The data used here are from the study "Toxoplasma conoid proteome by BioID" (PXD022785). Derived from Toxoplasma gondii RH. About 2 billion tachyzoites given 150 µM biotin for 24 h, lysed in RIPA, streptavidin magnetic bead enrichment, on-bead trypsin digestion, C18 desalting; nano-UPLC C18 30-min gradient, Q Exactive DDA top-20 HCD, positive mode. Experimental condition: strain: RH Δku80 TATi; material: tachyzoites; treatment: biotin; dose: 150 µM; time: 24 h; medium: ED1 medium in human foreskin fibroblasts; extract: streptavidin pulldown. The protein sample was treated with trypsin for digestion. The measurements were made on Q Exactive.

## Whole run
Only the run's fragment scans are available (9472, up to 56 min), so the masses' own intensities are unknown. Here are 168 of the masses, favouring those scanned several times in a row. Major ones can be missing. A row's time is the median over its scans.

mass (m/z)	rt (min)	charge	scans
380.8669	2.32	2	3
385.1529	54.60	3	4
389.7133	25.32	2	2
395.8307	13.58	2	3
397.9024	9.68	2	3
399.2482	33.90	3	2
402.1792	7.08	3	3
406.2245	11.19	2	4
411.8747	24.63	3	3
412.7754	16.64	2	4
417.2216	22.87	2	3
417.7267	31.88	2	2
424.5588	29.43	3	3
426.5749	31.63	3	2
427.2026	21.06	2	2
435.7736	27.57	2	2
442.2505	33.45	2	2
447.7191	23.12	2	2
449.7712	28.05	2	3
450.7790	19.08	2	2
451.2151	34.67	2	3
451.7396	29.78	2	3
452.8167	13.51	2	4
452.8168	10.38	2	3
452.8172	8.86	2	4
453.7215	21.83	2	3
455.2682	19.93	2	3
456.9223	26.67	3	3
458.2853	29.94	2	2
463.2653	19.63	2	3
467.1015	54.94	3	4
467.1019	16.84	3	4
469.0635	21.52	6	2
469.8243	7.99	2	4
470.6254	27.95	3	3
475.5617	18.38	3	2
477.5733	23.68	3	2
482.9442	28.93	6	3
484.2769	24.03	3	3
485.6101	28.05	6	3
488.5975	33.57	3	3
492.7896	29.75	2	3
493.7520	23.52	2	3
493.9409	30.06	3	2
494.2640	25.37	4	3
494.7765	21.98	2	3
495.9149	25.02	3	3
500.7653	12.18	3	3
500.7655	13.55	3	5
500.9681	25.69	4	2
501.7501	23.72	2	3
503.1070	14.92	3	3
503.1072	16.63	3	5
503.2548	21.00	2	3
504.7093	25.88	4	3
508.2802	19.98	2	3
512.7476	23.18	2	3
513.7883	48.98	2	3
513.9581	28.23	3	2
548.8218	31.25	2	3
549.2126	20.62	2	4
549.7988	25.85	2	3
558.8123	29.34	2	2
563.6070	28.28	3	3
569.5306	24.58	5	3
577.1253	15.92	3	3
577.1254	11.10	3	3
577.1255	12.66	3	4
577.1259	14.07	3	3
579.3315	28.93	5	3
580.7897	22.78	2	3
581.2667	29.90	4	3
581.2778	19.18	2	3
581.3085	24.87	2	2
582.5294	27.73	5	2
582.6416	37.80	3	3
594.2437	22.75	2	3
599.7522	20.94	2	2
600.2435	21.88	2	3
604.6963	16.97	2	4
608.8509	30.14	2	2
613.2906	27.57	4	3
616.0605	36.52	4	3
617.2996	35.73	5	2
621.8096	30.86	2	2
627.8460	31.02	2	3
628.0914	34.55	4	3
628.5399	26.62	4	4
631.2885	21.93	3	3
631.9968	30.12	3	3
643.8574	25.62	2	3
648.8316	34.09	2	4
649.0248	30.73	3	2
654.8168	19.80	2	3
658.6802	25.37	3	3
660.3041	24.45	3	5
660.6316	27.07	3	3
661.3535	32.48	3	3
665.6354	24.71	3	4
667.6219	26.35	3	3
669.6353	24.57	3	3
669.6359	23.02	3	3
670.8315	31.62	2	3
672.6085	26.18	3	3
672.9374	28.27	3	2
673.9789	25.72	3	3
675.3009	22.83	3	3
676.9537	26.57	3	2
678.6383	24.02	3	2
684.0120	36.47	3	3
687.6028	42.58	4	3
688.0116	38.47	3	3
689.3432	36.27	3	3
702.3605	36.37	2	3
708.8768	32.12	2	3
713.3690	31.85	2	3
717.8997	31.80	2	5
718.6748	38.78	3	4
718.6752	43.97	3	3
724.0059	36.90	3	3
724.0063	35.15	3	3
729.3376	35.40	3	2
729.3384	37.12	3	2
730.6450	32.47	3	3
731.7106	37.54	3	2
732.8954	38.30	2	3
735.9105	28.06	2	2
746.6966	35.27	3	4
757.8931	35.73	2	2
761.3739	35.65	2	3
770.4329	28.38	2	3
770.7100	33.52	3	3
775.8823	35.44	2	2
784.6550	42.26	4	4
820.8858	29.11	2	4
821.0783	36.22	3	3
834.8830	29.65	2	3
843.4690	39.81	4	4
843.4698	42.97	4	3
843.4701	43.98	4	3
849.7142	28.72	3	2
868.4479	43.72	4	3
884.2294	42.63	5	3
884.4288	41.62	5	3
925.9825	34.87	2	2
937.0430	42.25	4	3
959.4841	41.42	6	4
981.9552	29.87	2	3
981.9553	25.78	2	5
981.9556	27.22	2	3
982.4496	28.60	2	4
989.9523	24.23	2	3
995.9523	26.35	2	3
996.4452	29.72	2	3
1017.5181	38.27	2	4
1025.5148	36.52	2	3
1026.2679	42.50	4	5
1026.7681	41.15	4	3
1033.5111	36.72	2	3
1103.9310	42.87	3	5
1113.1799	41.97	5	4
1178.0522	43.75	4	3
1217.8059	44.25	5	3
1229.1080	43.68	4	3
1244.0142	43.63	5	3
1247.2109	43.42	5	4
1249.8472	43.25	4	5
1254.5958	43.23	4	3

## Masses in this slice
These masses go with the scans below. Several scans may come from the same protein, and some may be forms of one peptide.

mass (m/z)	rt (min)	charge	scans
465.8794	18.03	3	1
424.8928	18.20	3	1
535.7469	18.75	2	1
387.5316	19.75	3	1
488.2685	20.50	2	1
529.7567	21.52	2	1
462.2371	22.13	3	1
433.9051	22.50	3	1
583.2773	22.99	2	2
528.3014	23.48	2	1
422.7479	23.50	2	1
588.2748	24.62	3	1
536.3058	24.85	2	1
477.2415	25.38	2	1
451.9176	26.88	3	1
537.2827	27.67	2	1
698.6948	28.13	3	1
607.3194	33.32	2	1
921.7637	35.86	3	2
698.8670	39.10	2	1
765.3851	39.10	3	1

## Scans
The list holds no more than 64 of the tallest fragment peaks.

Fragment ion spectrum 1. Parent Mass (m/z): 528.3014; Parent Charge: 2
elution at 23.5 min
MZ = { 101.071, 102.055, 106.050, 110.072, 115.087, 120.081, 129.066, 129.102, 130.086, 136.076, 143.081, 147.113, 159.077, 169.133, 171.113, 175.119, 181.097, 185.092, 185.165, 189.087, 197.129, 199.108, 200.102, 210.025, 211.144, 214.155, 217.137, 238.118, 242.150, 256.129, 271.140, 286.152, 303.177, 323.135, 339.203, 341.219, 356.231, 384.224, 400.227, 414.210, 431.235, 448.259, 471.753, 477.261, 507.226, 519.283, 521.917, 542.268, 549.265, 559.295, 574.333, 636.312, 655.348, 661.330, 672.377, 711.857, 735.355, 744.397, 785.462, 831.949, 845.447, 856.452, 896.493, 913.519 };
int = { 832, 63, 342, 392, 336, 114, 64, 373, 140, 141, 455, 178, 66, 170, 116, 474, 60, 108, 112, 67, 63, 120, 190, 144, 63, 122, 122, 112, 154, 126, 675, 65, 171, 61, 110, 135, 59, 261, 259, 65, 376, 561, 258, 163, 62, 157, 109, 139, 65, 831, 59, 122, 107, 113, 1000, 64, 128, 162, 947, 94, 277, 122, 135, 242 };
Assigned peaks: 175.119 y1 +R | 303.177 y2 +Q | 431.235 y3 +Q | 559.295 y4 +Q | 672.377 y5 +L | 785.462 y6 +L | 913.519 y7 +Q | 143.081 b2 +AA | 271.140 b3 +Q | 384.224 b4 +L | 286.152 y2-NH3 | 414.210 y3-NH3 | 542.268 y4-NH3 | 655.348 y5-NH3 | 896.493 y7-NH3 | 115.087 a2 | 356.231 a4 | 200.102 internal AQ | 214.155 internal QL-CO | 242.150 internal QL | 101.071 imm. Q
Proposed sequence: AAQLLQQQR, almost certain, 99%

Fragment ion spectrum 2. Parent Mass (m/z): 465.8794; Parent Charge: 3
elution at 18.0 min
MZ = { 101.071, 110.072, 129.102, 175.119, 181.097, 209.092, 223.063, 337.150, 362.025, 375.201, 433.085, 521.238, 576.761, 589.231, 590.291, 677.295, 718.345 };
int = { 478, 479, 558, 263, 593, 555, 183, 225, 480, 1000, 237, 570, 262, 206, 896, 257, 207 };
Assigned peaks: 175.119 y1 +R | 375.201 y3 +AE | 590.291 y5 +SQ | 718.345 y6 +Q | 521.238 y9^2+ +DHA | 576.761 y10-NH3^2+ | 209.092 b2-H2O | 337.150 b3-H2O | 589.231 b5-H2O | 677.295 internal PQDHAQ | 101.071 imm. Q | 110.072 imm. H
Proposed sequence: EPQDHAQSQAER, highly likely, 90%

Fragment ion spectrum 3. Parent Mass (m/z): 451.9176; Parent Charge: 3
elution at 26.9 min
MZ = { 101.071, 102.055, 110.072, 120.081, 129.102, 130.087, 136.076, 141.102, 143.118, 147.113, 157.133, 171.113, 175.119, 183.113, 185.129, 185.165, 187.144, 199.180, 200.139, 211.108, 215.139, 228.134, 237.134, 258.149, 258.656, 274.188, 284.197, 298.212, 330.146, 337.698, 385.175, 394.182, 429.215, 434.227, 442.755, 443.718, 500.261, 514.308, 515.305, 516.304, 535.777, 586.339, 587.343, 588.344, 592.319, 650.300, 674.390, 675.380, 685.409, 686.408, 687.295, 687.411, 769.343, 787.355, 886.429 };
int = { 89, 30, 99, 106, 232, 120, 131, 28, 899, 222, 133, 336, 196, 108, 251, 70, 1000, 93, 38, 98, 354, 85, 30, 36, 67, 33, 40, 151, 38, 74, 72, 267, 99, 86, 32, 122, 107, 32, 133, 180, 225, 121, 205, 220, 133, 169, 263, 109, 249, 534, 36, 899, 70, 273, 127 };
Assigned peaks: 147.113 y1 +K | 434.227 y4 +ASE | 650.300 y6 +TD | 787.355 y7 +H | 394.182 y7^2+ | 886.429 y8 +V | 443.718 y8^2+ | 500.261 y9^2+ +L | 535.777 y10^2+ +A | 592.319 y11^2+ +L | 171.113 b2 +AV | 284.197 b3 +L | 129.102 y1-H2O | 130.087 y1-NH3 | 258.149 y2-H2O | 769.343 y7-H2O | 385.175 y7-H2O^2+ | 143.118 a2 | 298.212 internal LAL | 102.055 imm. E | 110.072 imm. H
Proposed sequence: AVLALVHTDASEK, almost certain, 99%

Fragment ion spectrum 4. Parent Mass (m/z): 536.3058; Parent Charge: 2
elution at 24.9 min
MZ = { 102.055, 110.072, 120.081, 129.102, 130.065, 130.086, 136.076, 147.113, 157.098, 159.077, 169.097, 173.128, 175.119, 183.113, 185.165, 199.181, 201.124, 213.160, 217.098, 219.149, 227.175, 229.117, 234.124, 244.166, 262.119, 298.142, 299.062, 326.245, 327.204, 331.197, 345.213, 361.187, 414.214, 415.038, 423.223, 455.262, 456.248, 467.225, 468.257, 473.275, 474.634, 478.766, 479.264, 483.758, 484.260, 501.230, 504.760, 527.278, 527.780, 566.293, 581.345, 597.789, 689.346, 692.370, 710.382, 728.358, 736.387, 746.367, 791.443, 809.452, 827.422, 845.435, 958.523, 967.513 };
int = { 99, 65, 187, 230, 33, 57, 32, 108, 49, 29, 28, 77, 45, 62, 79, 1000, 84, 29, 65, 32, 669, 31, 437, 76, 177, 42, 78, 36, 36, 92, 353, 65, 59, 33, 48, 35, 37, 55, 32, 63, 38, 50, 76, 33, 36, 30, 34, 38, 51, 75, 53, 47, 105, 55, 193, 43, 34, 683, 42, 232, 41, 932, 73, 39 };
Assigned peaks: 147.113 y1 +K | 345.213 y3 +PT | 473.275 y4 +Q | 689.346 y6 +SE | 746.367 y7 +G | 845.435 y8 +V | 423.223 y8^2+ | 958.523 y9 +L | 227.175 b2 +LL | 326.245 b3 +V | 129.102 y1-H2O | 130.086 y1-NH3 | 327.204 y3-H2O | 455.262 y4-H2O | 456.248 y4-NH3 | 728.358 y7-H2O | 827.422 y8-H2O | 414.214 y8-H2O^2+ | 199.181 a2 | 157.098 internal VG | 185.165 internal LV-CO | 213.160 internal LV | 102.055 imm. E
Proposed sequence: LLVGSEQPTK, almost certain, 99%

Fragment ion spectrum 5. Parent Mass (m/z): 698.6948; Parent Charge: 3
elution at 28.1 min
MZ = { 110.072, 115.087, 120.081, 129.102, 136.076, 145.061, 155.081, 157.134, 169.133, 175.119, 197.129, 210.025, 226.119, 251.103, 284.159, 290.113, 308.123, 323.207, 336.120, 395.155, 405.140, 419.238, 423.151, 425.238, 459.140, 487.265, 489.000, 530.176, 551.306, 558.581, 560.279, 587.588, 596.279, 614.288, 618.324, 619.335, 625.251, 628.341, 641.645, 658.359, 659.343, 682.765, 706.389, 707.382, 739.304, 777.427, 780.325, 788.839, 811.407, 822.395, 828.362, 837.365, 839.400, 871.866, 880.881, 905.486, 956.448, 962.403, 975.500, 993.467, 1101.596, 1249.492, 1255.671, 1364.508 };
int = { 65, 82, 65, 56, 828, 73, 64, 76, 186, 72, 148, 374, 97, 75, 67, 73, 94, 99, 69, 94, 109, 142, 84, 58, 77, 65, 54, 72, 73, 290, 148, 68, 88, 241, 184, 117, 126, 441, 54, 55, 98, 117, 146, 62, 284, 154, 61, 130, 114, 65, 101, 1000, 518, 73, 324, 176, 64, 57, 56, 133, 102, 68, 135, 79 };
Assigned peaks: 175.119 y1 +R | 419.238 y3 +PF | 706.389 y6 +STV | 777.427 y7 +A | 905.486 y8 +Q | 1101.596 y10 +PV | 551.306 y10^2+ | 1255.671 y12 +PG | 628.341 y12^2+ | 614.288 b6 | 839.400 b8 +PQ | 993.467 b10 +PG | 659.343 b13^2+ +PVQ | 619.335 y12-H2O^2+ | 811.407 y16-NH3^2+ | 596.279 b6-H2O | 120.081 imm. F
Proposed sequence: RPDSASPQPGPVQASTVPFR, highly likely, 90%

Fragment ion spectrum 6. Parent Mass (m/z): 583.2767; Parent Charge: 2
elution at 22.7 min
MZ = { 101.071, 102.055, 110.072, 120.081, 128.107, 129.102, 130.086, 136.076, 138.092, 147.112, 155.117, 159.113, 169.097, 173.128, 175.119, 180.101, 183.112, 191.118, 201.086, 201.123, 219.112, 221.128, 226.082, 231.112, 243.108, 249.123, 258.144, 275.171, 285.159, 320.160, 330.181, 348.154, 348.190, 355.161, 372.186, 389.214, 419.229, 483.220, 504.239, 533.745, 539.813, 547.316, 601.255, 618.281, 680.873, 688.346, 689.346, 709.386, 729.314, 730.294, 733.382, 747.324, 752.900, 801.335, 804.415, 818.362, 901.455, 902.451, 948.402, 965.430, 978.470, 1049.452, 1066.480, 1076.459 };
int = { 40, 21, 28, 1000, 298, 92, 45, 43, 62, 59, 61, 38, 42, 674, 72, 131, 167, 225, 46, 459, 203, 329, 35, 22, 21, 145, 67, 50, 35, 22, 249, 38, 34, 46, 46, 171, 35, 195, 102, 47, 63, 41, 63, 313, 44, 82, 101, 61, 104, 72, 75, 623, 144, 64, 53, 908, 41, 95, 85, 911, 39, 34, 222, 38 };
Assigned peaks: 147.112 y1 +K | 275.171 y2 +Q | 389.214 y3 +N | 504.239 y4 +D | 618.281 y5 +N | 747.324 y6 +E | 818.362 y7 +A | 965.430 y8 +F | 483.220 y8^2+ | 1066.480 y9 +T | 533.745 y9^2+ | 201.123 b2 +VT | 348.190 b3 +F | 419.229 b4 +A | 129.102 y1-H2O | 130.086 y1-NH3 | 258.144 y2-NH3 | 372.186 y3-NH3 | 601.255 y5-NH3 | 729.314 y6-H2O | 730.294 y6-NH3 | 801.335 y7-NH3 | 948.402 y8-NH3 | 1049.452 y9-NH3 | 183.112 b2-H2O | 330.181 b3-H2O | 173.128 a2 | 191.118 internal FA-CO | 201.086 internal AE | 219.112 internal FA | 221.128 internal TF-CO | 231.112 internal TF-H2O | 243.108 internal NQ | 249.123 internal TF | 320.160 internal TFA | 348.154 internal FAE | 101.071 imm. Q | 102.055 imm. E | 120.081 imm. F
Proposed sequence: VTFAENDNQK, almost certain, 99%

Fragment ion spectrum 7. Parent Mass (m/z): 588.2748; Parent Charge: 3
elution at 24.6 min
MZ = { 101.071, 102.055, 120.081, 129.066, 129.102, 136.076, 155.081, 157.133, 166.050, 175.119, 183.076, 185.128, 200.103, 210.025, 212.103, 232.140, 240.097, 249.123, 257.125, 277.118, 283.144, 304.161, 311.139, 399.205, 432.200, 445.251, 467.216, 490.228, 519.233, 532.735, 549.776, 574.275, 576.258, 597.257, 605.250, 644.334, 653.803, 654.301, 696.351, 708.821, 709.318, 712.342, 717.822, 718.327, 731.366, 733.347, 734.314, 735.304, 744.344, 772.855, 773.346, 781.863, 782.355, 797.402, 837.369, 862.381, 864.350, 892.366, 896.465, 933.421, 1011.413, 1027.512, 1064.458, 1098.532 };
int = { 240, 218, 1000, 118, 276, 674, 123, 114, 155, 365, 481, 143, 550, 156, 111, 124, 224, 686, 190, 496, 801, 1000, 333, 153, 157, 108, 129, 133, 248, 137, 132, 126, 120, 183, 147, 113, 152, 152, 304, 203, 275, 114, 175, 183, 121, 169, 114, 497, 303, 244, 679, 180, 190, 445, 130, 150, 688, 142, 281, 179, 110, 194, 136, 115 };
Assigned peaks: 175.119 y1 +R | 304.161 y2 +E | 490.228 y4 +AD | 605.250 y5 +D | 733.347 y6 +K | 862.381 y7 +E | 933.421 y8 +A | 467.216 y8^2+ | 1064.458 y9 +M | 532.735 y9^2+ | 597.257 y10^2+ +E | 653.803 y11^2+ +L | 717.822 y12^2+ +Q | 781.863 y13^2+ +Q | 200.103 b2 +AQ | 708.821 y12-H2O^2+ | 709.318 y12-NH3^2+ | 772.855 y13-H2O^2+ | 773.346 y13-NH3^2+ | 837.369 y14-NH3^2+ | 183.076 b2-NH3 | 311.139 b3-NH3 | 101.071 imm. Q | 102.055 imm. E | 654.301 y11^2+ isotope | 718.327 y12^2+ isotope
Proposed sequence: AQQQLEMAEKDADER via the M+1 peak, almost certain, 99%

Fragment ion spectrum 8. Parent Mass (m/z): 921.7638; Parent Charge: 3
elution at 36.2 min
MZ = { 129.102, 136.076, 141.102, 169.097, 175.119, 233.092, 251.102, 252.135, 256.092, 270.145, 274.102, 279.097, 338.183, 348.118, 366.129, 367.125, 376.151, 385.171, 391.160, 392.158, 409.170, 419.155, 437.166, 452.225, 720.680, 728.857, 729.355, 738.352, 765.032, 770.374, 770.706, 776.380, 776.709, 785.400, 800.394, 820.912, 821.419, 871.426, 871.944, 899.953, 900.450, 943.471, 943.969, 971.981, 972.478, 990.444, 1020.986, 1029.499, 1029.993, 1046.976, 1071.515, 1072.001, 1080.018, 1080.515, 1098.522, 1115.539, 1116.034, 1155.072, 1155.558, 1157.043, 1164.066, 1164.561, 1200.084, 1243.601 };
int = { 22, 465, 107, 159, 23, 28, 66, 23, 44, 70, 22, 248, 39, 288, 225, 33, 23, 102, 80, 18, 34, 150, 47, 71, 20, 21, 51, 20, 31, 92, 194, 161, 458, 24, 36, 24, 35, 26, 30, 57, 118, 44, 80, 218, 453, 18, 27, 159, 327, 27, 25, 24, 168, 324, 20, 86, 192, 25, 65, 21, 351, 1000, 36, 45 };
Assigned peaks: none
Proposed sequence: unidentified

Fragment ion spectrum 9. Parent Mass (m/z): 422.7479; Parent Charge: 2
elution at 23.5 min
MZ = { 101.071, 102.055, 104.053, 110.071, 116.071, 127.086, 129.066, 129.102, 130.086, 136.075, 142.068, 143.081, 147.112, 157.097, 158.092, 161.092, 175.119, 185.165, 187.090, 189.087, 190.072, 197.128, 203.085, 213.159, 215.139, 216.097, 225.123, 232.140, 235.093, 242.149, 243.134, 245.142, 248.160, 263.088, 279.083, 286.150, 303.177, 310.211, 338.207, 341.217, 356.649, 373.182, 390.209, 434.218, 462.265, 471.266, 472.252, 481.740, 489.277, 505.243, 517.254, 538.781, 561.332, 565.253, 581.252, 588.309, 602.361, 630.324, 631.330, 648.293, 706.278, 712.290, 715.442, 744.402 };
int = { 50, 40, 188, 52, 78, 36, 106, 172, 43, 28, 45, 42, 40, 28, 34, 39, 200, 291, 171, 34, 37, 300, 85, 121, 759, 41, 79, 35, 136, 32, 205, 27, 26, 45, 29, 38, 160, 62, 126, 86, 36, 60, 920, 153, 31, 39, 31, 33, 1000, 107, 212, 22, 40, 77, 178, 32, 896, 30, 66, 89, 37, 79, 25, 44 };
Assigned peaks: 175.119 y1 +R | 303.177 y2 +Q | 390.209 y3 +S | 489.277 y4 +V | 245.142 y4^2+ | 602.361 y5 +I | 715.442 y6 +I | 243.134 b2 +EI | 158.092 y1-NH3 | 286.150 y2-NH3 | 373.182 y3-NH3 | 471.266 y4-H2O | 472.252 y4-NH3 | 225.123 b2-H2O | 338.207 b3-H2O | 102.055 a1 | 215.139 a2 | 185.165 internal IV-CO | 213.159 internal IV | 216.097 internal SQ | 101.071 imm. Q
Proposed sequence: EIIVSQR, almost certain, 99%

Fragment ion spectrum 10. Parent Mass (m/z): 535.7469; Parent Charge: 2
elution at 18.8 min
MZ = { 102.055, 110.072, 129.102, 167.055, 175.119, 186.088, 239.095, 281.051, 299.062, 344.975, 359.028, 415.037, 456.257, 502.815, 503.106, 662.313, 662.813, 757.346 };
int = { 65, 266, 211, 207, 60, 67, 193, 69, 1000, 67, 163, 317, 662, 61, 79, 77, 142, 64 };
Assigned peaks: 175.119 y1 +R | 456.257 y4 +PPS | 757.346 y7 +ADD | 186.088 b3 +AGG
Proposed sequence: AGGQADDPPSR, highly likely, 85%

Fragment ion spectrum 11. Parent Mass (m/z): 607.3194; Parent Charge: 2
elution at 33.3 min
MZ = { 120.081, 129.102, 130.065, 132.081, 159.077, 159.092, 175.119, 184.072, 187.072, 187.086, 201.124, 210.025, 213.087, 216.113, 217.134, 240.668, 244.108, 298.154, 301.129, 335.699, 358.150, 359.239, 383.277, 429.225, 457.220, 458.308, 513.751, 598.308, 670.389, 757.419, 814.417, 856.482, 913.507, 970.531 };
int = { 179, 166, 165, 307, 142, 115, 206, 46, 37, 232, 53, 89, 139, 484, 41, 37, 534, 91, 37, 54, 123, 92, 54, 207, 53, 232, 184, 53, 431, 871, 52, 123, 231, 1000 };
Assigned peaks: 175.119 y1 +R | 359.239 y3 +AL | 458.308 y4 +V | 670.389 y6 +PD | 335.699 y6^2+ | 757.419 y7 +S | 856.482 y8 +V | 913.507 y9 +G | 970.531 y10 +G | 244.108 b2 +GW | 301.129 b3 +G | 358.150 b4 +G | 457.220 b5 +V | 216.113 a2 | 429.225 a5 | 598.308 prec-H2O^2+ | 213.087 internal PD | 159.092 imm. W
Proposed sequence: GWGGVSPDVALR, almost certain, 99%

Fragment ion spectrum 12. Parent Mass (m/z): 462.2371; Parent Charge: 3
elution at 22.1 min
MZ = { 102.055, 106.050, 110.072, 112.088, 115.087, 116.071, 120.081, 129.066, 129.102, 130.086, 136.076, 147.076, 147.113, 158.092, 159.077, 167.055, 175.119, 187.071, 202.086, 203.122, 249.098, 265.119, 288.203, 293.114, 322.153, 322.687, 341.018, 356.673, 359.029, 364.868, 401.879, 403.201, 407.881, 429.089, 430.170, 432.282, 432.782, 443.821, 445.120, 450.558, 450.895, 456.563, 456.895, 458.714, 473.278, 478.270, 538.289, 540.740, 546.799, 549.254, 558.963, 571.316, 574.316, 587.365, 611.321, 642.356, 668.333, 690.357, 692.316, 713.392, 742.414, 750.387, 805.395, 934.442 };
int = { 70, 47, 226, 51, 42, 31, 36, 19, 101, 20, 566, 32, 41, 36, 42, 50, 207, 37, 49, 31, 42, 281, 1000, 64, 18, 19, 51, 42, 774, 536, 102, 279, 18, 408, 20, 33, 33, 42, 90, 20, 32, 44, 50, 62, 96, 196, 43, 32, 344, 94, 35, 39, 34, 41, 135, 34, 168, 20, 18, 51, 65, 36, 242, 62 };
Assigned peaks: 175.119 y1 +R | 288.203 y2 +I | 742.414 y6 | 478.270 y8^2+ +GR | 546.799 y9^2+ +H | 364.868 y9^3+ | 611.321 y10^2+ +E | 407.881 y10^3+ | 293.114 b2 +YE | 430.170 b3 +H | 322.153 b5^2+ +GR | 549.254 b9^2+ | 158.092 y1-NH3 | 538.289 y9-NH3^2+ | 540.740 b9-NH3^2+ | 265.119 a2 | 456.563 prec-NH3^3+ | 102.055 imm. E | 110.072 imm. H | 112.088 imm. R-NH3 | 136.076 imm. Y | 456.895 prec-NH3^3+ isotope
Proposed sequence: YEHGRPLEDIR, almost certain, 99%

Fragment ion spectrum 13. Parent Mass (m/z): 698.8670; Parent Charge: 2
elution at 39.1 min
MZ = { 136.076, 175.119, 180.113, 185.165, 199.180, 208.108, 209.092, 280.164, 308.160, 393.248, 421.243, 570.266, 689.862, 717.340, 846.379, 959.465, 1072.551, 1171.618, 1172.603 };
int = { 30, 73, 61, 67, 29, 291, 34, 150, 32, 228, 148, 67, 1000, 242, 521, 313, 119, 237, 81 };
Assigned peaks: 175.119 y1 +R | 570.266 y4 +MTY | 717.340 y5 +F | 846.379 y6 +E | 959.465 y7 +I | 1072.551 y8 +L | 1171.618 y9 +V | 208.108 b2-H2O | 209.092 b2-NH3 | 308.160 b3-NH3 | 421.243 b4-NH3 | 689.862 prec-H2O^2+ | 136.076 imm. Y
Proposed sequence: QPVLIEFMTYR, almost certain, 99%

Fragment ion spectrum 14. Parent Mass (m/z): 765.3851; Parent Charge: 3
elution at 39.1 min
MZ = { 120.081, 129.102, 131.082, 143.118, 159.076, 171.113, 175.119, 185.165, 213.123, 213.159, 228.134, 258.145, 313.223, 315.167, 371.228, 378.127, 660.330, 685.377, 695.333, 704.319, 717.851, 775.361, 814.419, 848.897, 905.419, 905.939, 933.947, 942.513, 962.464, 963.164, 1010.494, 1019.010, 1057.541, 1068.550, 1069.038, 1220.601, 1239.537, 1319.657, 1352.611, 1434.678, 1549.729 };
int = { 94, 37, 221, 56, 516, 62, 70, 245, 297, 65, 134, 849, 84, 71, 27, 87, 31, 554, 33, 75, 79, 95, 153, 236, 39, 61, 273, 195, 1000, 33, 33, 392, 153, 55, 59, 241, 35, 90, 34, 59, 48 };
Assigned peaks: 175.119 y1 +R | 685.377 y5 | 814.419 y6 +E | 942.513 y7 +K | 1057.541 y8 +D | 1220.601 y9 +Y | 1319.657 y10 +V | 660.330 y10^2+ | 1434.678 y11 +D | 717.851 y11^2+ | 1549.729 y12 +D | 775.361 y12^2+ | 848.897 y13^2+ +F | 933.947 y15^2+ +GI | 962.464 y16^2+ +G | 1019.010 y17^2+ +I | 1068.550 y18^2+ +V | 159.076 b2 +SA | 258.145 b3 +V | 371.228 b4 +I | 1010.494 y17-NH3^2+ | 131.082 a2 | 143.118 internal AV-CO | 171.113 internal AV | 185.165 internal VI-CO | 213.159 internal VI | 228.134 internal NL | 378.127 internal FDD | 120.081 imm. F
Proposed sequence: SAVIGGIFDDVYDKEPWNLR, almost certain, 99%

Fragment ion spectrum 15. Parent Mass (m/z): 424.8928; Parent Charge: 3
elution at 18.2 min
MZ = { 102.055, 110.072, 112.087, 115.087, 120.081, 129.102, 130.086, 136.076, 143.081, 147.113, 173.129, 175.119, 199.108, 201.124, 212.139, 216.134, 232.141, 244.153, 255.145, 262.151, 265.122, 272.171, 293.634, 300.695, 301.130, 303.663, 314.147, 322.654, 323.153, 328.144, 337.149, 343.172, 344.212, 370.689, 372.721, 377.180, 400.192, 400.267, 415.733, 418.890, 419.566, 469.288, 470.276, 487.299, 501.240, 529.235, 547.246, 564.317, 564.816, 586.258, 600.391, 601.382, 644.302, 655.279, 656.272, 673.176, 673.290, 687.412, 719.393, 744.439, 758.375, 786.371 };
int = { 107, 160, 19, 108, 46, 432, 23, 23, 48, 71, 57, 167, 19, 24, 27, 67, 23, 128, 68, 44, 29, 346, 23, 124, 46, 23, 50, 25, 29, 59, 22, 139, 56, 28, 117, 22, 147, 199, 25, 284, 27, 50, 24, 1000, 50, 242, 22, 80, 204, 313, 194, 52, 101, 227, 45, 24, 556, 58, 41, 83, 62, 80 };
Assigned peaks: 175.119 y1 +R | 272.171 y2 +P | 400.267 y3 +K | 487.299 y4 +S | 244.153 y4^2+ | 300.695 y5^2+ +L | 687.412 y6 +S | 344.212 y6^2+ | 744.439 y7 +G | 372.721 y7^2+ | 343.172 b3 +RAD | 400.192 b4 +G | 529.235 b5 +E | 265.122 b5^2+ | 586.258 b6 +G | 293.634 b6^2+ | 673.290 b7 +S | 337.149 b7^2+ | 786.371 b8 +L | 255.145 y2-NH3 | 469.288 y4-H2O | 470.276 y4-NH3 | 655.279 b7-H2O | 328.144 b7-H2O^2+ | 501.240 a5 | 758.375 a8 | 418.890 prec-H2O^3+ | 173.129 internal SL-CO | 201.124 internal SL | 216.134 internal SK | 102.055 imm. E | 112.087 imm. R-NH3
Proposed sequence: RADGEGSLSKPR, almost certain, 99%

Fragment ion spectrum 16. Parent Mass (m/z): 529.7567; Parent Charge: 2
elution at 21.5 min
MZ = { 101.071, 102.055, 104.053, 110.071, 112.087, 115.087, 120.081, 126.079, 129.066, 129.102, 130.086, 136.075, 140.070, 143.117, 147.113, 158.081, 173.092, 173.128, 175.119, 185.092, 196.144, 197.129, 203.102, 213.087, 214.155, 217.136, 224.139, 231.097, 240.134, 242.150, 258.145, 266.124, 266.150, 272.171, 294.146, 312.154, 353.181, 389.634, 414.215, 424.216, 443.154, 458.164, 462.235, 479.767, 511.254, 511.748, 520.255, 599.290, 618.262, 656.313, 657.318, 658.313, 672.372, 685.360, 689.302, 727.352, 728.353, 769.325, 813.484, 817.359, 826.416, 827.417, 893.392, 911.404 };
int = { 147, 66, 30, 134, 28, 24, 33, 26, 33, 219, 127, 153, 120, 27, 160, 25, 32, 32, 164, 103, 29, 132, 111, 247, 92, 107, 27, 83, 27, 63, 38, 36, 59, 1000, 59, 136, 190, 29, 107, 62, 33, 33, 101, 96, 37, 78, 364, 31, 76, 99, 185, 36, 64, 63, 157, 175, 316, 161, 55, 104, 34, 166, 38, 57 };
Assigned peaks: 175.119 y1 +R | 272.171 y2 +P | 618.262 y5 +AC[+57.0215]D | 689.302 y6 +A | 817.359 y7 +Q | 242.150 b2 +QL | 224.139 b2-H2O | 353.181 b3-NH3 | 424.216 b4-NH3 | 769.325 b7-H2O | 101.071 a1 | 214.155 a2 | 112.087 imm. R-NH3
Proposed sequence: QLQAAC[+57.0215]DPR, almost certain, 99%

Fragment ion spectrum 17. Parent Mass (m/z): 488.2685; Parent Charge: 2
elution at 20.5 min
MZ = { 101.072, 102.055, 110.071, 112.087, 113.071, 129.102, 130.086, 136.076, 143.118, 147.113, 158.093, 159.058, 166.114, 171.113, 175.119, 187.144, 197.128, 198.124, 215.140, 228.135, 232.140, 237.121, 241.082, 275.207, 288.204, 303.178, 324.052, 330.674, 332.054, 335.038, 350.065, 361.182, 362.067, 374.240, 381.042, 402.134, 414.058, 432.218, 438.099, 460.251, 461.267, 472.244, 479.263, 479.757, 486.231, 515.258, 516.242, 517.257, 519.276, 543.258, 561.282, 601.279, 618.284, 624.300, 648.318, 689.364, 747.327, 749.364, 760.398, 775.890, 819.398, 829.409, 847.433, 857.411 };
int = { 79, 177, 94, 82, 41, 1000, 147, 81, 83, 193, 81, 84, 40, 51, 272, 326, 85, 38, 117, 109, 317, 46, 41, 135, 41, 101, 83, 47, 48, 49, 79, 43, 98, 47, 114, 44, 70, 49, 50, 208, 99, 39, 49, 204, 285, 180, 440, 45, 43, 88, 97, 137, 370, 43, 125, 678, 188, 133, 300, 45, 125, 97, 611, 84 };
Assigned peaks: 147.113 y1 +K | 374.240 y4 +GGI | 461.267 y5 +S | 689.364 y7 +PM | 760.398 y8 +A | 847.433 y9 +S | 515.258 b5 | 829.409 b9 | 129.102 y1-H2O | 130.086 y1-NH3 | 198.124 b2-H2O | 479.263 prec-H2O^2+ | 479.757 prec-NH3^2+ | 543.258 internal PMSGGI
Proposed sequence: KSAPMSGGIK, almost certain, 99%
Probable co-eluting peptide: GGLEGEEQR, charge 2, m/z 487.73; its peaks: 175.119 y1 | 228.135 b3 | 303.178 y2 | 432.218 y3 | 618.284 y5 | 747.327 y6

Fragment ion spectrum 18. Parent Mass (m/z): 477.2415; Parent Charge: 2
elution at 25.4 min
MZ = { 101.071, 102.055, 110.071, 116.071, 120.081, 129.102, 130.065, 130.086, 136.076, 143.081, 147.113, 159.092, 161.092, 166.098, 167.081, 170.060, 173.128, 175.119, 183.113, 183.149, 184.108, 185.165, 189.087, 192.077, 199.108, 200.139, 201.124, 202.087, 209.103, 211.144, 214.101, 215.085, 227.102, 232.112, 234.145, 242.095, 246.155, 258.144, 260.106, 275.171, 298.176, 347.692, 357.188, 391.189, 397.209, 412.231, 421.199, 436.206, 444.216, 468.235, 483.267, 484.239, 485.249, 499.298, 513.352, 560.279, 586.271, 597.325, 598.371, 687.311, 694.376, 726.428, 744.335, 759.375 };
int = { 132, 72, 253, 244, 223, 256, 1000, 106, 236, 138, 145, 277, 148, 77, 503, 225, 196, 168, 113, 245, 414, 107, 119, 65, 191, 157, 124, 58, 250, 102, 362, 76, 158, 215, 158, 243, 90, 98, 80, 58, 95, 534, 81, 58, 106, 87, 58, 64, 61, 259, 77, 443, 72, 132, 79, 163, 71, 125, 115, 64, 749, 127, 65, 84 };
Assigned peaks: 147.113 y1 +K | 234.145 y2 +S | 397.209 y3 +Y | 484.239 y4 +S | 597.325 y5 +I | 694.376 y6 +P | 347.692 y6^2+ | 260.106 b2 +QM | 129.102 y1-H2O | 130.086 y1-NH3 | 242.095 b2-H2O | 101.071 a1 | 232.112 a2 | 468.235 prec-H2O^2+ | 298.176 internal PIS | 136.076 imm. Y
Proposed sequence: QMPISYSK, almost certain, 99%

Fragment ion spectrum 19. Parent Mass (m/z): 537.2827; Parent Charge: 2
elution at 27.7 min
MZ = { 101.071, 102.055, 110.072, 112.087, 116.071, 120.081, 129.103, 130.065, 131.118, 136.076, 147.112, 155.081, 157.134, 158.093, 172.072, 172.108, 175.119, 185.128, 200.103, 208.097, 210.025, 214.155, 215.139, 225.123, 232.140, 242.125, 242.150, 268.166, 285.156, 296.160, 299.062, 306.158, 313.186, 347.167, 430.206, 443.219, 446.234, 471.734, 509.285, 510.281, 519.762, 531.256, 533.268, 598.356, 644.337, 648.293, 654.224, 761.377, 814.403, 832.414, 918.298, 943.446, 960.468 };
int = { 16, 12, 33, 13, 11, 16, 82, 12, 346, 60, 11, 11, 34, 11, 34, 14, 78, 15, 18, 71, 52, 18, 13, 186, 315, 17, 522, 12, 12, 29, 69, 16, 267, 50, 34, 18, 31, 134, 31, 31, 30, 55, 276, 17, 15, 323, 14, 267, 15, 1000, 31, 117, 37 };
Assigned peaks: 175.119 y1 +R | 232.140 y2 +G | 347.167 y3 +D | 446.234 y4 +V | 533.268 y5 +S | 648.293 y6 +D | 761.377 y7 +L | 832.414 y8 +A | 960.468 y9 +Q | 242.150 b2 +LQ | 313.186 b3 +A | 158.093 y1-NH3 | 814.403 y8-H2O | 943.446 y9-NH3 | 471.734 y9-H2O^2+ | 225.123 b2-NH3 | 296.160 b3-NH3 | 214.155 a2 | 157.134 internal AL-CO | 172.108 internal QA-CO | 185.128 internal AL | 200.103 internal QA | 101.071 imm. Q | 112.087 imm. R-NH3
Proposed sequence: LQALDSVDGR, almost certain, 99%

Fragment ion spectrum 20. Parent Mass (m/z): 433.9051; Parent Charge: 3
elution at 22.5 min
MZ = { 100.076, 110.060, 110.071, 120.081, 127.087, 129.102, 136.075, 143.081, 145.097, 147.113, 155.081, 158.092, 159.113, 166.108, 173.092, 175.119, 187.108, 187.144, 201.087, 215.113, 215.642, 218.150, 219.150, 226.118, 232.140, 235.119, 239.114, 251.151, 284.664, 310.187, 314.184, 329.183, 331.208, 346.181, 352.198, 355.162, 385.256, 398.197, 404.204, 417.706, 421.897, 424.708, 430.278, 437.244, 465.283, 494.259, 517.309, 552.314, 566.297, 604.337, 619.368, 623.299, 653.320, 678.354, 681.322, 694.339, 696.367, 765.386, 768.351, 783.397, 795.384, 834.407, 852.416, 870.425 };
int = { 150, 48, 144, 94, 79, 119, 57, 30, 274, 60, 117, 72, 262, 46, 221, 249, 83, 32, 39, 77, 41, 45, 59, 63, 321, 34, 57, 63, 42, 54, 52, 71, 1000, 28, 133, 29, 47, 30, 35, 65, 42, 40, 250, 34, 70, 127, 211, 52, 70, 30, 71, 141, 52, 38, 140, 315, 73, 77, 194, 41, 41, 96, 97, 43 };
Assigned peaks: 175.119 y1 +R | 232.140 y2 +G | 331.208 y3 +V | 166.108 y3^2+ | 430.278 y4 +V | 215.642 y4^2+ | 517.309 y5 +S | 604.337 y6 +S | 352.198 b3 +LTH | 465.283 b4 +L | 552.314 b5 +S | 696.367 b7 +SG | 783.397 b8 +S | 870.425 b9 +S | 158.092 y1-NH3 | 215.113 y2-NH3 | 314.184 y3-NH3 | 678.354 b7-H2O | 765.386 b8-H2O | 852.416 b9-H2O | 187.144 a2 | 159.113 internal SV-CO | 187.108 internal SV | 239.114 internal TH | 251.151 internal HL | 110.071 imm. H
Proposed sequence: LTHLSSGSSVVGR, almost certain, 99%

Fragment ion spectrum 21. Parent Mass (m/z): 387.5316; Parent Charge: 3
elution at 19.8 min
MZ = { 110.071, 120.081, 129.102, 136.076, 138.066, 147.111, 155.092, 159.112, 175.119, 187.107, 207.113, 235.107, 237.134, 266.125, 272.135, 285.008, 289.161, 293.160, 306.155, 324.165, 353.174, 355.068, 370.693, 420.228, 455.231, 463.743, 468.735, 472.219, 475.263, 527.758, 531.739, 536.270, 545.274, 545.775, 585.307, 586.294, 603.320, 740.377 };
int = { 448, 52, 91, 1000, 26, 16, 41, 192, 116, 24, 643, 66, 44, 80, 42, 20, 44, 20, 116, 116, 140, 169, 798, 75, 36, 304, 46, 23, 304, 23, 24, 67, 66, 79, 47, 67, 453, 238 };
Assigned peaks: 175.119 y1 +R | 289.161 y2 +N | 475.263 y4 +SV | 603.320 y5 +Q | 740.377 y6 +H | 370.693 y6^2+ | 420.228 y7^2+ +V | 463.743 y8^2+ +S | 545.274 y9^2+ +Y | 235.107 b2 +AY | 272.135 y2-NH3 | 585.307 y5-H2O | 586.294 y5-NH3 | 293.160 y5-H2O^2+ | 455.231 y8-NH3^2+ | 536.270 y9-H2O^2+ | 207.113 a2 | 159.112 internal SV-CO | 187.107 internal SV | 237.134 internal VH | 266.125 internal HQ | 306.155 internal SVH-H2O | 324.165 internal SVH | 110.071 imm. H | 136.076 imm. Y | 545.775 y9^2+ isotope
Proposed sequence: AYSVHQSVNR, almost certain, 99%

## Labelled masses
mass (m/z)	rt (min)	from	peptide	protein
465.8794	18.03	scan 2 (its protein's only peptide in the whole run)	EPQDHAQSQAER	GTPase (V4ZH21) (rests on one peptide)
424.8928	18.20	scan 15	RADGEGSLSKPR	ABC.F1
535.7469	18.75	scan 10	AGGQADDPPSR	Apicomplexan specific, related protein (B9Q722)
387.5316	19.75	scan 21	AYSVHQSVNR	Transmembrane protein (A0A7J6K2Z6)
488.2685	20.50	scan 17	KSAPMSGGIK	Histone H3 (A0A0F7VC29)
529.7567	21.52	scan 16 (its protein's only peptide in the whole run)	QLQAAC[+57.0215]DPR	Gas41, putative (V4YSI5) (rests on one peptide)
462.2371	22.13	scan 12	YEHGRPLEDIR	Eukaryotic translation initiation factor 2A (A0A125YPC2)
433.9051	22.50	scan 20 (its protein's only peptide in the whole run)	LTHLSSGSSVVGR	Malic enzyme (B9PSB7) (rests on one peptide)
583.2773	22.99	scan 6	VTFAENDNQK	Translation initiation factor IF-2 (A0A0F7UUS5)
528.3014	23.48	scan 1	AAQLLQQQR	ABC.F1
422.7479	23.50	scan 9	EIIVSQR	2-oxoisovalerate dehydrogenase subunit alpha (A0A125YLZ8)
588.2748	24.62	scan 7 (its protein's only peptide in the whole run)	AQQQLEMAEKDADER via the M+1 peak	Malic enzyme (B9PSB7) (rests on one peptide)
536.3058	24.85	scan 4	LLVGSEQPTK	ABC.F1
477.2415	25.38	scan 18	QMPISYSK	2-oxoisovalerate dehydrogenase subunit alpha (A0A125YLZ8)
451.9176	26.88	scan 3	AVLALVHTDASEK	Eukaryotic translation initiation factor 2A (A0A125YPC2)
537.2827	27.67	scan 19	LQALDSVDGR	Translation initiation factor IF-2 (A0A0F7UUS5)
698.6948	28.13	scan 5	RPDSASPQPGPVQASTVPFR	Apicomplexan specific, related protein (B9Q722)
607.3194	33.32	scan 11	GWGGVSPDVALR	Translation initiation factor IF-2 (A0A0F7UUS5)
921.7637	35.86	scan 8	unknown	-
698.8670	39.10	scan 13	QPVLIEFMTYR	2-oxoisovalerate dehydrogenase subunit alpha (A0A125YLZ8)
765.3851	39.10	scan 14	SAVIGGIFDDVYDKEPWNLR	2-oxoisovalerate dehydrogenase subunit alpha (A0A125YLZ8)

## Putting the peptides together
- Scans 1, 4 and 15: 3 peptides of ATP-binding cassette protein subfamily F member 1 (ABC.F1, Q4FAB6). These scans cover residues 110-121, 472-480 and 631-640 of its 811 residues.
- Scans 3 and 12: 2 peptides of Eukaryotic translation initiation factor 2A (BN1205_075720, A0A125YPC2). These scans cover residues 40-50 and 277-289 of its 594 residues.
- Scans 5 and 10: 2 peptides of Apicomplexan specific, related protein (BN1205_064240, B9Q722). These scans cover residues 804-823 and 966-976 of its 1003 residues.
- Scans 6, 11 and 19: 3 peptides of Translation initiation factor IF-2 (BN1205_047050, A0A0F7UUS5). These scans cover residues 40-51, 60-69 and 347-356 of its 604 residues.
- Scans 7 and 20: 2 peptides of Malic enzyme (BN1205_033670, B9PSB7). These scans cover residues 120-132 and 287-301 of its 370 residues.
- Scans 9, 13, 14 and 18: 4 peptides of 2-oxoisovalerate dehydrogenase subunit alpha (TGVEG_239490, A0A125YLZ8). These scans cover residues 312-319, 437-454 and 526-545 of its 571 residues.